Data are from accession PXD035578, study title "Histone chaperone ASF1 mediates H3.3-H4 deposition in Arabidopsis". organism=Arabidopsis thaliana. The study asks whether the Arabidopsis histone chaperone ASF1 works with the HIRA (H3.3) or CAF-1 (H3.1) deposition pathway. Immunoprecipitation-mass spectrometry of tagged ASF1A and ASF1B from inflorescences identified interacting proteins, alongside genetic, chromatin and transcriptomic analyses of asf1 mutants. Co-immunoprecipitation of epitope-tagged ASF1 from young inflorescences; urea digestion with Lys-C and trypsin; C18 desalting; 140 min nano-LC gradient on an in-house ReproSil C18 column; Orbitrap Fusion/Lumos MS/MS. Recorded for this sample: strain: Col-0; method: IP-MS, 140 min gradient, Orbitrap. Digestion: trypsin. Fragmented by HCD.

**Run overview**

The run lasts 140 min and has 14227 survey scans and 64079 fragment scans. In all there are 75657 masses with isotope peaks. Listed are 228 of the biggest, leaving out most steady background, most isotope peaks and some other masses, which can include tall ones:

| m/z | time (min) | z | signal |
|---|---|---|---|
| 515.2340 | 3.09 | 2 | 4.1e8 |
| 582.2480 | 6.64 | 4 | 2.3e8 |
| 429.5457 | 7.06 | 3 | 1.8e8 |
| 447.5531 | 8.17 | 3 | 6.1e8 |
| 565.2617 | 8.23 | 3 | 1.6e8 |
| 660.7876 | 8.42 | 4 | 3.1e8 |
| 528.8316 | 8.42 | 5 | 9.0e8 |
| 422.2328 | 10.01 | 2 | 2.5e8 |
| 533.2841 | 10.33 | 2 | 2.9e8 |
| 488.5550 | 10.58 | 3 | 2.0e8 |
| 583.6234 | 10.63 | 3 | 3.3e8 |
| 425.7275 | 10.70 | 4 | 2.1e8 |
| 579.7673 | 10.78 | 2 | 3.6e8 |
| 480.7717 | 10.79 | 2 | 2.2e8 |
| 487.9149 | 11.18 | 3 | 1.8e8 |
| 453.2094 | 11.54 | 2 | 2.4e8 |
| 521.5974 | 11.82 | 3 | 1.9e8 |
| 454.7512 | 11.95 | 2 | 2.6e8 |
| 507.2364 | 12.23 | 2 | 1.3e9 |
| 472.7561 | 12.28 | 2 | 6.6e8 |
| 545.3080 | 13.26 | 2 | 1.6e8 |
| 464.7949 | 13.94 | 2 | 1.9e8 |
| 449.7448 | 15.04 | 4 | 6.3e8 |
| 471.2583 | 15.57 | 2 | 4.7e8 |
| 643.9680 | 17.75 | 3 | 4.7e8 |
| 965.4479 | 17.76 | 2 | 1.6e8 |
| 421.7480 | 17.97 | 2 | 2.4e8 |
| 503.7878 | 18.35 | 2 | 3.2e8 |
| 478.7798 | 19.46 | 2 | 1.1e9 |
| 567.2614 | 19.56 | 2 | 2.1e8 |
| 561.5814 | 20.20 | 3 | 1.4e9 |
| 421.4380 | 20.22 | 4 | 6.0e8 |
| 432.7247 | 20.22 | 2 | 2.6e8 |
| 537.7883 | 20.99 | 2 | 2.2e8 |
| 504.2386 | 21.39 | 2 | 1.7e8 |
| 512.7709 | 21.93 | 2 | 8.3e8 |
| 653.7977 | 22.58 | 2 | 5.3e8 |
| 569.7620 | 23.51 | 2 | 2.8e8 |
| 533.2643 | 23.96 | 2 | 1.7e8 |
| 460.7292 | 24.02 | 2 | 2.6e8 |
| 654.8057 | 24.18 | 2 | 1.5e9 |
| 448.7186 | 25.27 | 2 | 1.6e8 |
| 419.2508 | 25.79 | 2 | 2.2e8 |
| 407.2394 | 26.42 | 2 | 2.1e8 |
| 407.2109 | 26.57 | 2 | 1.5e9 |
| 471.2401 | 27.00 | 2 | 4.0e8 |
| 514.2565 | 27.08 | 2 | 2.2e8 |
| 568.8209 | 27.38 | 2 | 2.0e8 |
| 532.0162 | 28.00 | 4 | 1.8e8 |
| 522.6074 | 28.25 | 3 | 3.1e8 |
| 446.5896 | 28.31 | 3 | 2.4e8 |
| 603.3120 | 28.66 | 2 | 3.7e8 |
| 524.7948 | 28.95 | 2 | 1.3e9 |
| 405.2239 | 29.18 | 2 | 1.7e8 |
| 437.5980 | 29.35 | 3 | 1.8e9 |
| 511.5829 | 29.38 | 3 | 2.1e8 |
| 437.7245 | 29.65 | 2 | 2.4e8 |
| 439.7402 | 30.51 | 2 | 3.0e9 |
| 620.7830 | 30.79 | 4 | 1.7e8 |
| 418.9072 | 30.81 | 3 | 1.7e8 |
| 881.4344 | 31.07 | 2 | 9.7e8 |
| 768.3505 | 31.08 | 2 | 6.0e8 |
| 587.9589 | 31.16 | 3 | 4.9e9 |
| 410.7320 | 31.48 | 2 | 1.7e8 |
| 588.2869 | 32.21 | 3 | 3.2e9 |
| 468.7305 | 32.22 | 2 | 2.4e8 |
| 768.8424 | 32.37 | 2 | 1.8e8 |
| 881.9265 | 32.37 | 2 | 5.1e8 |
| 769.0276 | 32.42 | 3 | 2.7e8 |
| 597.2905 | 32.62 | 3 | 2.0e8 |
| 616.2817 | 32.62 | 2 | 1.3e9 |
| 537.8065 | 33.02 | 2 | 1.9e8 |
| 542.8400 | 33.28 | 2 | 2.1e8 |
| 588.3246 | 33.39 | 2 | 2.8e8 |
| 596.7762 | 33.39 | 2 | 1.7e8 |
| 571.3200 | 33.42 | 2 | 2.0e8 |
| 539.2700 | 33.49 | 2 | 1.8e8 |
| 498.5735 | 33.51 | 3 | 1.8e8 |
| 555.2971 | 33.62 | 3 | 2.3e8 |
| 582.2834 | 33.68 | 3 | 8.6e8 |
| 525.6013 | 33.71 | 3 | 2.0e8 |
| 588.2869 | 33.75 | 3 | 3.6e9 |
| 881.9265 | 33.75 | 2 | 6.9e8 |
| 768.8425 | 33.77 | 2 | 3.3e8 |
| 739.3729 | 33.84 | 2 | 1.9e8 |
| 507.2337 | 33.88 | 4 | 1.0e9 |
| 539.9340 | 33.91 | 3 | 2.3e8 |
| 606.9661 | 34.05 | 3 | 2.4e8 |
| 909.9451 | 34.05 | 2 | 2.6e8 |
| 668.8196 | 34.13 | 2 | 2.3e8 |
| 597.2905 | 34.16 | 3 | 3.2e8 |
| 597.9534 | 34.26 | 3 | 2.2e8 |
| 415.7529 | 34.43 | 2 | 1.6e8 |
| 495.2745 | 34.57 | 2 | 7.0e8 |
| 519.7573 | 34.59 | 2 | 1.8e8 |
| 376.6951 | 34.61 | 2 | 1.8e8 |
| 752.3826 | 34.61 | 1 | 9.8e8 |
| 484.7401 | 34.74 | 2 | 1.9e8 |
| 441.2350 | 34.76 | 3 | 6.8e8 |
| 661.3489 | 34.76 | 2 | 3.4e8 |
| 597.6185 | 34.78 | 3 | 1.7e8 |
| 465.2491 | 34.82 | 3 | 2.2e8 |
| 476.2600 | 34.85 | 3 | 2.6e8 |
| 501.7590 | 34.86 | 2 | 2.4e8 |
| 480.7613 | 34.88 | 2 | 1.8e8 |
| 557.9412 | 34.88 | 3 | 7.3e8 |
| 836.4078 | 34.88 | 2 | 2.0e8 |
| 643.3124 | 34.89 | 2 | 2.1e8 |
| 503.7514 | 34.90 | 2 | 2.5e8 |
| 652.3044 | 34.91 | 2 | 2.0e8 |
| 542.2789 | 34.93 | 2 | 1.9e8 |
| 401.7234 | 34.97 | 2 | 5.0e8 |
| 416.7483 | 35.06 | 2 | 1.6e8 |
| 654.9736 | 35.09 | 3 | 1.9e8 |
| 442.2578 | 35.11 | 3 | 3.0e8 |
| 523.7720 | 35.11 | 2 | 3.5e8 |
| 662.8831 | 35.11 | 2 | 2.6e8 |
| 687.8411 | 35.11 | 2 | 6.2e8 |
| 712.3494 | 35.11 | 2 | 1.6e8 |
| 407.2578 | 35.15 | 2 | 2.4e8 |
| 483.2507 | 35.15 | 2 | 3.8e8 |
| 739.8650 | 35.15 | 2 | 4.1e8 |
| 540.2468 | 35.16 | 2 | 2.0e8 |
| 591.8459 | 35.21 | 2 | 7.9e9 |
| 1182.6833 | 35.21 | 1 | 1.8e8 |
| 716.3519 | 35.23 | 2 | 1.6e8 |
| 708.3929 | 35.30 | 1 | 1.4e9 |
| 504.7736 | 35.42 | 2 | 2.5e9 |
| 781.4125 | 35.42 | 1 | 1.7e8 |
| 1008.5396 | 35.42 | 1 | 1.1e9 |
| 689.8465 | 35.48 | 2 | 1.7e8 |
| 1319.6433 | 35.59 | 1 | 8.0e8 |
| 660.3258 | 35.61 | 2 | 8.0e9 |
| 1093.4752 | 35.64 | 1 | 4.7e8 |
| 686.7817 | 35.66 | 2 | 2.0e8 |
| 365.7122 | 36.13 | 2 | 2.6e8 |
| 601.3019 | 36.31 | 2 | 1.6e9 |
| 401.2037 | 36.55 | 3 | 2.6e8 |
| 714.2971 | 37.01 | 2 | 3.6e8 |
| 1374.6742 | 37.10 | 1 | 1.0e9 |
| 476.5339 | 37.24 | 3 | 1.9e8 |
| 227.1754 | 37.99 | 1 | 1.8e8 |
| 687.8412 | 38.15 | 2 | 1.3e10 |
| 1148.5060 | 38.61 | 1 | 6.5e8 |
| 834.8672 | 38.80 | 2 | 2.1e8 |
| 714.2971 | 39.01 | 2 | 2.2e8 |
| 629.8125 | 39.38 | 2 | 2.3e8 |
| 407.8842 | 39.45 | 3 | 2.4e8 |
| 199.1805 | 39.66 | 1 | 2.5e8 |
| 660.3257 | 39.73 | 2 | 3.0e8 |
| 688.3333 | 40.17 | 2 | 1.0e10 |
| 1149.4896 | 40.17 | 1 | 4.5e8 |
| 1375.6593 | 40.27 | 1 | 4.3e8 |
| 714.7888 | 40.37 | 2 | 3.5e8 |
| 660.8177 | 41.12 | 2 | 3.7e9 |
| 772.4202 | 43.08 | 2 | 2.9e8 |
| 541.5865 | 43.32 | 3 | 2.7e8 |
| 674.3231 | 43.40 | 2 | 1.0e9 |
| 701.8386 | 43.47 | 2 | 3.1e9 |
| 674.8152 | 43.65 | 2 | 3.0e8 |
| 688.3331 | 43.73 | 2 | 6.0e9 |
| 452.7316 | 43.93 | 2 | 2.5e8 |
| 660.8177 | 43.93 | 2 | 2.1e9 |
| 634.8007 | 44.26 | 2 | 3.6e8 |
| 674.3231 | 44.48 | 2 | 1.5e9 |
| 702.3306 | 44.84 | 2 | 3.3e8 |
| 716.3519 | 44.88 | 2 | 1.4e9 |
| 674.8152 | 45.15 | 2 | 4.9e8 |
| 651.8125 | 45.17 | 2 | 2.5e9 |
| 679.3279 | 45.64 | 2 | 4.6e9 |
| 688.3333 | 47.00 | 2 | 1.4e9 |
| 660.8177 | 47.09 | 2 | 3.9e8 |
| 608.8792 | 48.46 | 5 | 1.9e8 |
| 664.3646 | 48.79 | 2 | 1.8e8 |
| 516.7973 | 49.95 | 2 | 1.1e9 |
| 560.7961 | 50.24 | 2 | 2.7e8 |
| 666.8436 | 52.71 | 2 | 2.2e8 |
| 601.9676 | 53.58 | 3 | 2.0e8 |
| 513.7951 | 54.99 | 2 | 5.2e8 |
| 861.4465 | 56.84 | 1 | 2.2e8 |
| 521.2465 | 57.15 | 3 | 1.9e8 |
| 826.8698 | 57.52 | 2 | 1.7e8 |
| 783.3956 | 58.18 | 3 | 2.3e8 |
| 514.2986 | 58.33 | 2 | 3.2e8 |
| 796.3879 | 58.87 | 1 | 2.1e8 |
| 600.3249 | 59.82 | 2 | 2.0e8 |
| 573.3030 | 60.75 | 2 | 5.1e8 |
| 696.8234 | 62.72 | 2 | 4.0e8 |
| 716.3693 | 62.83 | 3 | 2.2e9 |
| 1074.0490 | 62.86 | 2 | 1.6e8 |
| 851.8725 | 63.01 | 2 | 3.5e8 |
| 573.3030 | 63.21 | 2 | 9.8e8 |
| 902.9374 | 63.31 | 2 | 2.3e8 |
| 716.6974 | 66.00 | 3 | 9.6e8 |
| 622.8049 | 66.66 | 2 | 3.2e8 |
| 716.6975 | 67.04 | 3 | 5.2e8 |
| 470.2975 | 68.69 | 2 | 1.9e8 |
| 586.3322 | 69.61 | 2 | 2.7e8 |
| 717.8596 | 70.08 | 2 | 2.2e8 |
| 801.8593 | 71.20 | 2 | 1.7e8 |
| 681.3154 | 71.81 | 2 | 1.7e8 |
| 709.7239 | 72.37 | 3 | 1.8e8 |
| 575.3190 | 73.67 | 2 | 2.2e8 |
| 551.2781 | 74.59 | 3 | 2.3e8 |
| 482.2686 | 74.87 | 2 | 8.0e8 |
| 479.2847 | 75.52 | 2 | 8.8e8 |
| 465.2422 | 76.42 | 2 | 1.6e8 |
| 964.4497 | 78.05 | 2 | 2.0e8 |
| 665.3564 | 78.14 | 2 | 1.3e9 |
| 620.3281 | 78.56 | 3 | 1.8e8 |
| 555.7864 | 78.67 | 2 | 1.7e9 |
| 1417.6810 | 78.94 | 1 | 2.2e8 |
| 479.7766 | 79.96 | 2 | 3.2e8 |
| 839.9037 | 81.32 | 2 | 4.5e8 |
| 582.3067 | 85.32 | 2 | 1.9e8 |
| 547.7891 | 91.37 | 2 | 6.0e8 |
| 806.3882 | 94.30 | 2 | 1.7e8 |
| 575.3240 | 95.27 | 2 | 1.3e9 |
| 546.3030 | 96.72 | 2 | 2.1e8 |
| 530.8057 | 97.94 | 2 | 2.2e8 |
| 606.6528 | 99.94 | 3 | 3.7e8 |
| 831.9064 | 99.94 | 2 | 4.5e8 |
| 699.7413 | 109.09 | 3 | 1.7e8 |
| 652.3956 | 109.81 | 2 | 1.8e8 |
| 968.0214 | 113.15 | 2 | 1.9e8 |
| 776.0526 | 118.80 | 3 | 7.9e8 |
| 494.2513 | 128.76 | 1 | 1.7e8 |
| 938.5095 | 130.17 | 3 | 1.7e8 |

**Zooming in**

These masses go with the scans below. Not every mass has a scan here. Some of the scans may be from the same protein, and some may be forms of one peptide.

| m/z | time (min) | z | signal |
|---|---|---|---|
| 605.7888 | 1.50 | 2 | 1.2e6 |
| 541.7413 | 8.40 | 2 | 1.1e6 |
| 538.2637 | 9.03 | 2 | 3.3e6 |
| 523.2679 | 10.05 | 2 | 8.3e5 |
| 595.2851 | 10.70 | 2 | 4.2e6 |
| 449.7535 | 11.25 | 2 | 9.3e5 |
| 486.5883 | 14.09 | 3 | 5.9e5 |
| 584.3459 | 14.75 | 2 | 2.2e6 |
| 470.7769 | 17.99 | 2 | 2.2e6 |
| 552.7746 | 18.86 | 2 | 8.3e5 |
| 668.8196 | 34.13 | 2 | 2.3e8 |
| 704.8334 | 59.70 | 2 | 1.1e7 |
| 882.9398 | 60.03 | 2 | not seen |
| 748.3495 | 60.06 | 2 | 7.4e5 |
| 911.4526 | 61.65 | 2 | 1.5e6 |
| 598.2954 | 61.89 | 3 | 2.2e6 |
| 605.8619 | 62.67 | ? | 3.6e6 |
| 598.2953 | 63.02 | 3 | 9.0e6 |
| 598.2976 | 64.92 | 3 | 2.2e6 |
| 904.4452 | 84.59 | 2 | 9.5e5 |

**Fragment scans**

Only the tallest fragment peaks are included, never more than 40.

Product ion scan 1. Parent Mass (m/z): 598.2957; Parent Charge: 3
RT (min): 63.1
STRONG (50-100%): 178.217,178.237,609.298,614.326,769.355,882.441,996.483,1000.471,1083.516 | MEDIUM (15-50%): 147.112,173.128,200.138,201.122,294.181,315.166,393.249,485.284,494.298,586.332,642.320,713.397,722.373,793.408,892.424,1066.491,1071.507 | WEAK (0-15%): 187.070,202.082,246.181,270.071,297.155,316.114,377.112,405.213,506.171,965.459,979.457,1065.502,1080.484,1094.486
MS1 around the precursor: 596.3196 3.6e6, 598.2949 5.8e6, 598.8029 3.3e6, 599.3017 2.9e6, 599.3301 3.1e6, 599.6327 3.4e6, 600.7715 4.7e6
Ions assigned: 147.11 (y1), 294.18 (y2), 316.11 (int GEE), 405.21 (y3-H2O), 485.28 (b4), 586.33 (a5), 614.33 (b5), 713.40 (b6), 722.37 (y6), 793.41 (y7), 965.46 (y9), 1000.47 (b9), 1071.51 (b10), 1080.48 (y10)
Likeliest peptide: RISQEVS[+27.9949]GDALGEEFK
Match probability: 45%
Lower-ranked matches: RLSQEVS[+27.9949]GDALGEEFK 45%
Leucine and isoleucine cannot be told apart here.

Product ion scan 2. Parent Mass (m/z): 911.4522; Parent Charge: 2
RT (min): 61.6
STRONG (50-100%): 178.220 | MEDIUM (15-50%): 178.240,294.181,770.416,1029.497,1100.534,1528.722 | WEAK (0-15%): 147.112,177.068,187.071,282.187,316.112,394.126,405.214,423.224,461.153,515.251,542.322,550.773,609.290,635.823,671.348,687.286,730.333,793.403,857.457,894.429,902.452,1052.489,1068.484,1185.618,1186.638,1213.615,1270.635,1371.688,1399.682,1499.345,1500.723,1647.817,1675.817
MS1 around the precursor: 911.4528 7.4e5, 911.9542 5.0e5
Ions assigned: 147.11 (y1), 187.07 (int DA), 294.18 (y2), 316.11 (int GEE), 405.21 (y3-H2O), 423.22 (y3), 515.25 (b9^2+), 550.77 (b10^2+), 609.29 (y5), 635.82 (b12^2+), 671.35 (b5), 770.42 (b6), 793.40 (y7), 902.45 (precursor-H2O^2+), 1029.50 (b9), 1052.49 (y10), 1100.53 (b10), 1185.62 (a11), 1213.62 (b11), 1270.64 (b12), 1371.69 (a13), 1399.68 (b13), 1500.72 (a14), 1528.72 (b14)
Likeliest peptide: [+57.0215]-RISQEVSGDALGEEFK
Match probability: 20%
Lower-ranked matches: [+57.0215]-RLSQEVSGDALGEEFK 20%; RISQE[+57.0215]VSGDALGEEFK 15%

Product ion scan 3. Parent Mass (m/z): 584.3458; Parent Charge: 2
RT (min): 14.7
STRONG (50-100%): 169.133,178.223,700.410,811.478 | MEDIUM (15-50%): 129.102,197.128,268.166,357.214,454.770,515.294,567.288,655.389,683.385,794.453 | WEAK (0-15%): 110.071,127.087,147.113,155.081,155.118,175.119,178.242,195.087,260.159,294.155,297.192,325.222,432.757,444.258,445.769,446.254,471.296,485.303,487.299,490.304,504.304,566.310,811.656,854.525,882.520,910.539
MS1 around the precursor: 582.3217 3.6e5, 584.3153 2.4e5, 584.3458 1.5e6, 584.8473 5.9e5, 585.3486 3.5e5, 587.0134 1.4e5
Ions assigned: 260.16 (y3), 268.17 (int PVA), 297.19 (int PAK), 325.22 (int KPV), 357.21 (y4), 444.26 (b4), 445.77 (b9-H2O^2+), 446.25 (b9-NH3^2+), 454.77 (b9^2+), 487.30 (a5), 504.30 (b10^2+), 515.29 (b5), 655.39 (a7), 683.39 (b7), 794.45 (b8-NH3), 811.48 (b8)
Likeliest peptide: RLSSAPAKPVAA
Match probability: 99%

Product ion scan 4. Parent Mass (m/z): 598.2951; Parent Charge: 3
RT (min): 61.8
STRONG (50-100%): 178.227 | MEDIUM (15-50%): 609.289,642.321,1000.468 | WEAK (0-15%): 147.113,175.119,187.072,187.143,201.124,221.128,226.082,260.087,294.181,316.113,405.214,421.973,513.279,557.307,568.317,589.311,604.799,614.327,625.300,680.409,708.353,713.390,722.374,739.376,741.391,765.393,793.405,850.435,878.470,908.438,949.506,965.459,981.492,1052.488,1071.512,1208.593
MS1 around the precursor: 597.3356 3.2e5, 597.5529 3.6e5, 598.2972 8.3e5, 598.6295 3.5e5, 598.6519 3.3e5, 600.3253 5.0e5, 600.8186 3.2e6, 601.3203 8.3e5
Ions assigned: 147.11 (y1), 187.07 (int DA), 201.12 (int IS), 260.09 (int SGD), 294.18 (y2), 316.11 (int GEE), 405.21 (y3-H2O), 513.28 (b4), 609.29 (y5), 614.33 (a5), 625.30 (b5-NH3), 642.32 (b5), 713.39 (a6), 722.37 (y6), 741.39 (b6), 793.41 (y7), 908.44 (y8), 965.46 (y9), 1000.47 (b9), 1052.49 (y10), 1071.51 (b10)
Likeliest peptide: [+27.9949]-RISQEVSGDALGEEFK
Match probability: 30%
Lower-ranked matches: RIS[+27.9949]QEVSGDALGEEFK 30%; RLS[+27.9949]QEVSGDALGEEFK 30%

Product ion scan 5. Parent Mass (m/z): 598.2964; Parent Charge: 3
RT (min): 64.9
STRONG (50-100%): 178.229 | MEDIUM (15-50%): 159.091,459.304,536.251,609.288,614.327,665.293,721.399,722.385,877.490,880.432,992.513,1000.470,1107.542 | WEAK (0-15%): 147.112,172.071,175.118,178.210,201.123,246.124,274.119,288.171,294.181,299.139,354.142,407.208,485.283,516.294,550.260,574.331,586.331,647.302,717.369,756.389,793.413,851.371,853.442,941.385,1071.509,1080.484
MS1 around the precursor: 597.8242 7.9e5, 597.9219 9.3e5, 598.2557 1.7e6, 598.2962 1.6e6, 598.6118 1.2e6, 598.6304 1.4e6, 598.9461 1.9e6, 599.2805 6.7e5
Ions assigned: 147.11 (y1), 294.18 (y2), 485.28 (b4), 586.33 (a5), 609.29 (y5), 614.33 (b5), 793.41 (y7), 1000.47 (b9), 1071.51 (b10), 1080.48 (y10)
Likeliest peptide: RISQEVS[+27.9949]GDALGEEFK
Match probability: 45%
Lower-ranked matches: RLSQEVS[+27.9949]GDALGEEFK 45%
Leucine and isoleucine cannot be told apart here.

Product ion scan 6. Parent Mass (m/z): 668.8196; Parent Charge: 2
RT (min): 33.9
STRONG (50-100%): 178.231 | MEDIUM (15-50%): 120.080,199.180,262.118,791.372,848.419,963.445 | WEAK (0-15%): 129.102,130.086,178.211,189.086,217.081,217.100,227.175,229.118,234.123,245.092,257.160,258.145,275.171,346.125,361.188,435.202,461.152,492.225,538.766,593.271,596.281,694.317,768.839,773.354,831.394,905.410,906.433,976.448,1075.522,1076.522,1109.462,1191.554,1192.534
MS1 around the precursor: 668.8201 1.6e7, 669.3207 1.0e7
Ions assigned: 120.08 (immonium F), 129.10 (y1-H2O), 130.09 (y1-NH3), 234.12 (a2), 245.09 (b2-NH3), 257.16 (y2-H2O), 258.15 (y2-NH3), 262.12 (b2), 275.17 (y2), 361.19 (b3), 435.20 (y3), 492.23 (y4), 593.27 (y5), 694.32 (y6), 773.35 (y7-H2O), 791.37 (y7), 905.41 (y8), 976.45 (y9), 1075.52 (y10)
Likeliest peptide: FNVANPTTGC[+57.0215]QK
Match probability: 99%

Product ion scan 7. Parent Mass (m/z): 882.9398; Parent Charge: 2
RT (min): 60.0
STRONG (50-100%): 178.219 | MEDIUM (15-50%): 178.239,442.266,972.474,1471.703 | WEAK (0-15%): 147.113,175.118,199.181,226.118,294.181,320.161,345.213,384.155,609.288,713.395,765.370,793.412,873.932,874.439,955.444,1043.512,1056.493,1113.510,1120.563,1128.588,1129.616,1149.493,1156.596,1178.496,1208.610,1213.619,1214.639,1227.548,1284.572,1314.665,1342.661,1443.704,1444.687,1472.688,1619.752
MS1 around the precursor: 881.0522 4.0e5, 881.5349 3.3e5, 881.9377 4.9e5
Ions assigned: 147.11 (y1), 294.18 (y2), 609.29 (y5), 713.40 (b6), 793.41 (y7), 873.93 (precursor-H2O^2+), 874.44 (precursor-H2O^2+ M+1), 955.44 (b9-NH3), 972.47 (b9), 1043.51 (b10), 1156.60 (b11), 1213.62 (b12), 1314.67 (a13), 1342.66 (b13), 1443.70 (a14), 1471.70 (b14)
Likeliest peptide: RISQEVSGDALGEEFK
Match probability: 50%
Lower-ranked matches: RLSQEVSGDALGEEFK 50%
Leucine and isoleucine cannot be told apart here.

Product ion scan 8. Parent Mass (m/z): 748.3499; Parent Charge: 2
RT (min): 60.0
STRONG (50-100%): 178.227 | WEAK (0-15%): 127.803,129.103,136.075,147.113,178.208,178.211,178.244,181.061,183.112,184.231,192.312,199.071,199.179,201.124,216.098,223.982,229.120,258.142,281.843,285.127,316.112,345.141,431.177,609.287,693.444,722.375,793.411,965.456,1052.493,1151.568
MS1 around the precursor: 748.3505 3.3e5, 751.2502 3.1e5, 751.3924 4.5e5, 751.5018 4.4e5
Ions assigned: 129.10 (y1-H2O), 147.11 (y1), 199.07 (b2-NH3), 216.10 (b2), 316.11 (int GEE), 345.14 (b3), 609.29 (y5), 722.38 (y6), 793.41 (y7), 965.46 (y9), 1052.49 (y10), 1151.57 (y11)
Likeliest peptide: SQEVSGDALGEEFK
Match probability: 99%

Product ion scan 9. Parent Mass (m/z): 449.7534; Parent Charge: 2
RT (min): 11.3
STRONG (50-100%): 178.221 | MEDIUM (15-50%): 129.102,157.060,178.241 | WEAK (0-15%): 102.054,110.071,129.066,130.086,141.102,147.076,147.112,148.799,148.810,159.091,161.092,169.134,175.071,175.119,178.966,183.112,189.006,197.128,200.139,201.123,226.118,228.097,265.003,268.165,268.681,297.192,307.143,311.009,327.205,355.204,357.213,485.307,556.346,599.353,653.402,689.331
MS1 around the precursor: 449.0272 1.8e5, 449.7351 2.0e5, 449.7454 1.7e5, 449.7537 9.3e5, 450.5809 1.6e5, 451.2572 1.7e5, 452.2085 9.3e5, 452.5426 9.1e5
Ions assigned: 147.08 (a2), 157.06 (b2-H2O), 161.09 (y2), 175.07 (b2), 228.10 (b3-H2O), 268.17 (int PVA), 297.19 (int PAK), 327.21 (y7^2+), 357.21 (y4), 485.31 (y5), 556.35 (y6), 653.40 (y7)
Likeliest peptide: SSAPAKPVAA
Match probability: 99%

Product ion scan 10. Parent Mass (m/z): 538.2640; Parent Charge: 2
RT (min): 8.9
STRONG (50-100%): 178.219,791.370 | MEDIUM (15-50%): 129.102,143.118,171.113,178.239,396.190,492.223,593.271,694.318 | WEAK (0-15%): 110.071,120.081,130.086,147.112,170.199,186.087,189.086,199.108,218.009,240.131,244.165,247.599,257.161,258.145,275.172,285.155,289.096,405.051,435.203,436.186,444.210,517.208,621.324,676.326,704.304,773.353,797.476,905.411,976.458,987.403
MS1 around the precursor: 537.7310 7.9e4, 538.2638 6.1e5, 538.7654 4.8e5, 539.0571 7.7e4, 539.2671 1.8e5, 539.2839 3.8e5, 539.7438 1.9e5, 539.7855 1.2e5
Compared with scan 6, this peptide measures about 261.11 Da lighter. The peaks in common include scan 6's y2, y3, y4, y5, y6, y7, y8 and y9.
Ions assigned: 129.10 (y1-H2O), 130.09 (y1-NH3), 143.12 (a2), 147.11 (y1), 171.11 (b2), 186.09 (int AN), 199.11 (int PT), 257.16 (a3), 258.15 (y2-NH3), 275.17 (y2), 285.16 (b3), 289.10 (int C[+57.0215]Q), 396.19 (y7^2+), 435.20 (y3), 444.21 (y8-H2O^2+), 492.22 (y4), 517.21 (int PTTGC[+57.0215]), 593.27 (y5), 694.32 (y6), 773.35 (y7-H2O), 791.37 (y7), 905.41 (y8), 976.46 (y9)
Likeliest peptide: VANPTTGC[+57.0215]QK
Match probability: 99%

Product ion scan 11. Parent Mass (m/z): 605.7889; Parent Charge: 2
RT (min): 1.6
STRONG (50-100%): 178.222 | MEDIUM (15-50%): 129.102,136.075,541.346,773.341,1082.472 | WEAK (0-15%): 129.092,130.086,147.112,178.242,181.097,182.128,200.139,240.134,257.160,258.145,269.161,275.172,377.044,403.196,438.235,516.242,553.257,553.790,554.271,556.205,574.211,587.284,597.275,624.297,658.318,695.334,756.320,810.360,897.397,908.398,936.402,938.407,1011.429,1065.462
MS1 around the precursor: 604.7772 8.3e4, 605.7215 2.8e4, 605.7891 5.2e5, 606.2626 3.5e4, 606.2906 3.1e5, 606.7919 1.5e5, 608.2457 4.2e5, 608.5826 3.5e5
Ions assigned: 129.10 (y1-H2O), 130.09 (y1-NH3), 136.08 (immonium Y), 147.11 (y1), 182.13 (b2-H2O), 200.14 (b2), 257.16 (y2-H2O), 258.15 (y2-NH3), 275.17 (y2), 438.24 (y3), 516.24 (b5), 553.26 (y4), 587.28 (b6), 597.28 (precursor-NH3^2+), 624.30 (y5), 658.32 (b7), 695.33 (y6), 756.32 (b8-NH3), 773.34 (b8), 810.36 (y7), 897.40 (y8), 936.40 (b9), 1011.43 (y9), 1082.47 (y10)
Likeliest peptide: KANSDAADYQK
Match probability: 99%

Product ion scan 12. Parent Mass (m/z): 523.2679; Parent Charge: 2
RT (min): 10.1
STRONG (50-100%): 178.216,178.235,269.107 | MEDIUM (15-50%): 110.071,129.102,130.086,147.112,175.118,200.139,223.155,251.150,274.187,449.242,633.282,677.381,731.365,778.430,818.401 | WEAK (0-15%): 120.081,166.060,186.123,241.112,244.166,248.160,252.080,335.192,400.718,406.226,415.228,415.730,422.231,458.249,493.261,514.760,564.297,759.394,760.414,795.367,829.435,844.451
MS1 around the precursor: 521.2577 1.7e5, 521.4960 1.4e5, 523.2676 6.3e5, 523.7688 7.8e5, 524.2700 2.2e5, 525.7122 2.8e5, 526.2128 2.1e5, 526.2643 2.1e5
Ions assigned: 175.12 (y1), 200.14 (a2), 274.19 (y2), 514.76 (precursor-NH3^2+), 633.28 (y5), 818.40 (y7)
Likeliest peptide: NLGKEDDVR
Match probability: 99%

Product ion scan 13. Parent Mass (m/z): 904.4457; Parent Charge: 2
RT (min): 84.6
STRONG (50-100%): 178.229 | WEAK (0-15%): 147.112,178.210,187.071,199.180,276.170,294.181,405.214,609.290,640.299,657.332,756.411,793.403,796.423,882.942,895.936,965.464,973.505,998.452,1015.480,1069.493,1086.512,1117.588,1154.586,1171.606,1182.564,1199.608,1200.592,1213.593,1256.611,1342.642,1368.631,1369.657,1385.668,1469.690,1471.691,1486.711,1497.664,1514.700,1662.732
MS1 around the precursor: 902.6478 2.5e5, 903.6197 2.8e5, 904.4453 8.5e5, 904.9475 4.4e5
Ions assigned: 147.11 (y1), 276.17 (y2-H2O), 294.18 (y2), 405.21 (y3-H2O), 609.29 (y5), 640.30 (b5-NH3), 657.33 (b5), 756.41 (b6), 793.40 (y7), 895.94 (precursor-NH3^2+), 965.46 (y9), 998.45 (b9-NH3), 1015.48 (b9), 1069.49 (b10-NH3), 1086.51 (b10), 1171.61 (a11), 1182.56 (b11-NH3), 1199.61 (b11), 1256.61 (b12), 1368.63 (b13-NH3), 1385.67 (b13), 1486.71 (a14), 1497.66 (b14-NH3), 1514.70 (b14)
Likeliest peptide: [+43.0058]-RISQEVSGDALGEEFK
Match probability: 40%
Lower-ranked matches: [+43.0058]-RLSQEVSGDALGEEFK 40%
Leucine and isoleucine cannot be told apart here.

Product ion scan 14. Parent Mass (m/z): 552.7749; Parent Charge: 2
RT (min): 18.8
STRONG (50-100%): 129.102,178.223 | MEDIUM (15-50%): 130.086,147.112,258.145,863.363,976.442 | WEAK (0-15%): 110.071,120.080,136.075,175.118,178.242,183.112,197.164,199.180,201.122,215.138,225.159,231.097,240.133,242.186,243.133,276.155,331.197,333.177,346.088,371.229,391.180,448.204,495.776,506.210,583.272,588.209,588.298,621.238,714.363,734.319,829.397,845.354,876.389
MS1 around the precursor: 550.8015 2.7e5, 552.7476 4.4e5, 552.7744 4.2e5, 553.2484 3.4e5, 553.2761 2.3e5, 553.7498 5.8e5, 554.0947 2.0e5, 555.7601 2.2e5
Ions assigned: 129.10 (y1-H2O), 130.09 (y1-NH3), 147.11 (y1), 225.16 (b2-NH3), 242.19 (b2), 258.15 (y2-H2O), 276.16 (y2), 346.09 (int DDD), 371.23 (b3), 391.18 (y3), 506.21 (y4), 621.24 (y5), 714.36 (b6), 734.32 (y6), 829.40 (b7), 845.35 (y7-H2O), 863.36 (y7), 976.44 (y8)
Likeliest peptide: KLEIDDDQ[+0.9840]K
Match probability: 99%

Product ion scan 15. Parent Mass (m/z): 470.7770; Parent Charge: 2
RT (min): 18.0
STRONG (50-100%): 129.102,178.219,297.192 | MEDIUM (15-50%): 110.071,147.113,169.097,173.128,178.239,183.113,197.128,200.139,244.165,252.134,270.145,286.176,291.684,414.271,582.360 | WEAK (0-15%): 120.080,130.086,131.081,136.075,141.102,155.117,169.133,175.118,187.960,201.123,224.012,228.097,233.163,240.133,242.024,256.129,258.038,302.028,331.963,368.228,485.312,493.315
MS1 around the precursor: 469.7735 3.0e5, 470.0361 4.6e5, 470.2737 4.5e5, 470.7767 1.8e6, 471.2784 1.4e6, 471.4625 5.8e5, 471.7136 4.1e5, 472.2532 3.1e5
Ions assigned: 173.13 (a2), 183.11 (b2-H2O), 201.12 (b2), 240.13 (int APA), 256.13 (int SAP), 270.15 (b3-H2O), 286.18 (y3), 291.68 (y6^2+), 297.19 (int PAK), 368.23 (int APAK), 414.27 (y4), 485.31 (y5), 493.32 (int PAKPV), 582.36 (y6)
Likeliest peptide: LSSAPAKPVA
Match probability: 99%

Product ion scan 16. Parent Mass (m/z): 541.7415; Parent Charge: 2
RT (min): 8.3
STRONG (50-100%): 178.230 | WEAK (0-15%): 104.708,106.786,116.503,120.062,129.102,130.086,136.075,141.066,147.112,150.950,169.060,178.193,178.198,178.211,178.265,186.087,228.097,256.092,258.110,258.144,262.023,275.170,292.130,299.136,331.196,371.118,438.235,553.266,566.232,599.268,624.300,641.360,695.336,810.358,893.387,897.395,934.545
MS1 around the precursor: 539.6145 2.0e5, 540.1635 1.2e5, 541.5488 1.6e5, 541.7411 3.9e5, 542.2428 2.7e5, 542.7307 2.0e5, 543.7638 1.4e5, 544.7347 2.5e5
Against scan 11, the neutral mass is about 128.09 Da lighter. Recurring here: scan 11's y1, y2, y3, y4, y5, y6, y7 and y8.
Ions assigned: 129.10 (y1-H2O), 130.09 (y1-NH3), 136.08 (immonium Y), 147.11 (y1), 169.06 (b2-NH3), 186.09 (b2), 256.09 (b3-NH3), 258.11 (int DAA), 258.14 (y2-NH3), 275.17 (y2), 371.12 (b4-NH3), 438.24 (y3), 553.27 (y4), 624.30 (y5), 695.34 (y6), 810.36 (y7), 897.40 (y8)
Likeliest peptide: ANSDAADYQK
Match probability: 99%

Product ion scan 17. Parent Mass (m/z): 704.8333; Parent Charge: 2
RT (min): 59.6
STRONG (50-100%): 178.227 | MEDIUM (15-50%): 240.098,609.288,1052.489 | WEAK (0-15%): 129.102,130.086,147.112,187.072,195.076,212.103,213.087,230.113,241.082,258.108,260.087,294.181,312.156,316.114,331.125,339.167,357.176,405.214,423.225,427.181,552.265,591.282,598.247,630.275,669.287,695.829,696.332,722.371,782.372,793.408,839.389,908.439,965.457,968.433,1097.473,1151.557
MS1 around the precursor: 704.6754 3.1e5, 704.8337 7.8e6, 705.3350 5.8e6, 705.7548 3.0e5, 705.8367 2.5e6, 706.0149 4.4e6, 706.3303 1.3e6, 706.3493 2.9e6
Against scan 8, the neutral mass is about 87.03 Da lighter. Recurring here: scan 8's y1, y5, y6, y7, y9, y10 and y11. Moved by the same mass: that scan's b3 to 258.11 (b2 here).
Ions assigned: 129.10 (y1-H2O), 130.09 (y1-NH3), 147.11 (y1), 187.07 (int DA), 230.11 (a2), 240.10 (b2-H2O), 241.08 (b2-NH3), 258.11 (b2), 260.09 (int SGD), 294.18 (y2), 316.11 (int GEE), 331.13 (int SGDA), 339.17 (b3-H2O), 357.18 (b3), 405.21 (y3-H2O), 423.23 (y3), 427.18 (b4-NH3), 552.27 (y4), 591.28 (y5-H2O), 598.25 (b6-H2O), 609.29 (y5), 669.29 (b7-H2O), 695.83 (precursor-H2O^2+), 696.33 (precursor-H2O^2+ M+1), 722.37 (y6), 782.37 (b8-H2O), 793.41 (y7), 839.39 (b9-H2O), 908.44 (y8), 965.46 (y9), 968.43 (b10-H2O), 1052.49 (y10), 1097.47 (b11-H2O), 1151.56 (y11)
Likeliest peptide: QEVSGDALGEEFK
Match probability: 99%

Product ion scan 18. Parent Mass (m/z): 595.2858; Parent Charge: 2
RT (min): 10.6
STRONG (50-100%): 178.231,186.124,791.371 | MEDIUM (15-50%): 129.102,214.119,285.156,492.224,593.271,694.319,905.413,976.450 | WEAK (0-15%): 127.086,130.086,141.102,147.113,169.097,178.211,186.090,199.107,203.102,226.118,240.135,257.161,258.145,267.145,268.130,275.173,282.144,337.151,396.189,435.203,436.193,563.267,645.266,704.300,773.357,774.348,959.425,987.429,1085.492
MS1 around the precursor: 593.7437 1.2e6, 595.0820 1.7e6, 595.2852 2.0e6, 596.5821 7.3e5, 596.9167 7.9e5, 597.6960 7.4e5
Compared with scan 10, this peptide measures about 114.04 Da heavier. Recurring here: scan 10's y3, y4, y5, y6, y7, y7^2+, y8 and y9. Shifted by that mass: that scan's b2 to 285.16 (b3 here).
Ions assigned: 129.10 (y1-H2O), 130.09 (y1-NH3), 147.11 (y1), 186.12 (a2), 199.11 (int PT), 203.10 (int TT), 214.12 (b2), 257.16 (a3), 258.15 (y2-NH3), 267.15 (b3-H2O), 268.13 (b3-NH3), 275.17 (y2), 285.16 (b3), 396.19 (y7^2+), 435.20 (y3), 492.22 (y4), 593.27 (y5), 645.27 (int PTTGC[+57.0215]Q), 694.32 (y6), 773.36 (y7-H2O), 774.35 (y7-NH3), 791.37 (y7), 905.41 (y8), 959.43 (y9-NH3), 976.45 (y9)
Likeliest peptide: NVANPTTGC[+57.0215]QK
Match probability: 99%

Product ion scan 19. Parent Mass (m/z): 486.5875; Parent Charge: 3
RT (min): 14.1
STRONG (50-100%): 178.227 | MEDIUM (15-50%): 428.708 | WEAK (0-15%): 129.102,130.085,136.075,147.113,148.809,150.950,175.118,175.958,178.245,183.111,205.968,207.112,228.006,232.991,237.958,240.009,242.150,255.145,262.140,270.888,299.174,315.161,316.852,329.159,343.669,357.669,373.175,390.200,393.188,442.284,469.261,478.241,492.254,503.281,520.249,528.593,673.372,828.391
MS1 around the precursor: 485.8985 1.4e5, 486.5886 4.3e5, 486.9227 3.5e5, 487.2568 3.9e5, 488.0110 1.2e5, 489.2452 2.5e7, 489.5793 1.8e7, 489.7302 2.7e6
Ions assigned: 129.10 (y1-H2O), 130.09 (y1-NH3), 136.08 (immonium Y), 147.11 (y1), 242.15 (int AAV), 262.14 (y2), 329.16 (b5^2+), 357.67 (b6^2+), 373.18 (y3-NH3), 390.20 (y3), 393.19 (b7^2+), 428.71 (b8^2+), 478.24 (b9^2+), 492.25 (a4), 503.28 (y4), 520.25 (b4)
Likeliest peptide: ARYEHGAAVIQDK
Match probability: 99%

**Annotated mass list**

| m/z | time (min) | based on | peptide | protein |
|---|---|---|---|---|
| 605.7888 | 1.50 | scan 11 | KANSDAADYQK | RPS6B (or a close relative) |
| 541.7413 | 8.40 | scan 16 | ANSDAADYQK | RPS6B (or a close relative) |
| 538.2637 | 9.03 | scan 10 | VANPTTGC[+57.0215]QK | RPS6B (or a close relative) |
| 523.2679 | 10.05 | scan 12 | NLGKEDDVR | RPS6B |
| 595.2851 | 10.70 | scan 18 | NVANPTTGC[+57.0215]QK | RPS6B (or a close relative) |
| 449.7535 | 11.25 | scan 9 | SSAPAKPVAA | RPS6B |
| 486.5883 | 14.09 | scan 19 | ARYEHGAAVIQDK | ACBP4 |
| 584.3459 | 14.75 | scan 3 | RLSSAPAKPVAA | RPS6B |
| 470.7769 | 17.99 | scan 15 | LSSAPAKPVA | RPS6B |
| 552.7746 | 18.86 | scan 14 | KLEIDDDQ[+0.9840]K | RPS6B (or a close relative) |
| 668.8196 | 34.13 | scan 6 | FNVANPTTGC[+57.0215]QK | RPS6B (or a close relative) |
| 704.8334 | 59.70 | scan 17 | QEVSGDALGEEFK | RPS6B (or a close relative) |
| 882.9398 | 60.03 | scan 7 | RISQEVSGDALGEEFK (I or L uncertain) | RPS6B (or a close relative) |
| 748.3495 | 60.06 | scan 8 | SQEVSGDALGEEFK | RPS6B (or a close relative) |
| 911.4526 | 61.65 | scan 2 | [+57.0215]-RISQEVSGDALGEEFK (only a guess) | RPS6B (or a close relative), if the peptide is right |
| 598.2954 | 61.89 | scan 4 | [+27.9949]-RISQEVSGDALGEEFK (site uncertain) | RPS6B (or a close relative) |
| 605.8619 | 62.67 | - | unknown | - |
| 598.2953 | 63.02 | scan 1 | RISQEVS[+27.9949]GDALGEEFK (I or L uncertain) | RPS6B (or a close relative) |
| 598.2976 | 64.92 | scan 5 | RISQEVS[+27.9949]GDALGEEFK (I or L uncertain) | RPS6B (or a close relative) |
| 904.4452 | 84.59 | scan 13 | [+43.0058]-RISQEVSGDALGEEFK (I or L uncertain) | RPS6B (or a close relative) |

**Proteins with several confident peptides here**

- Scans 1, 3, 4, 5, 6, 7, 8, 9, 10, 11, 12, 13, 14, 15, 16, 17 and 18: 13 peptides of Small ribosomal subunit protein eS6y (RPS6B, P51430). These scans cover residues 3-23, 31-46, 148-156, 205-215 and 238-249 of its 249 residues. 9 of the peptides could also come from a close relative. Scan 2 may belong here too.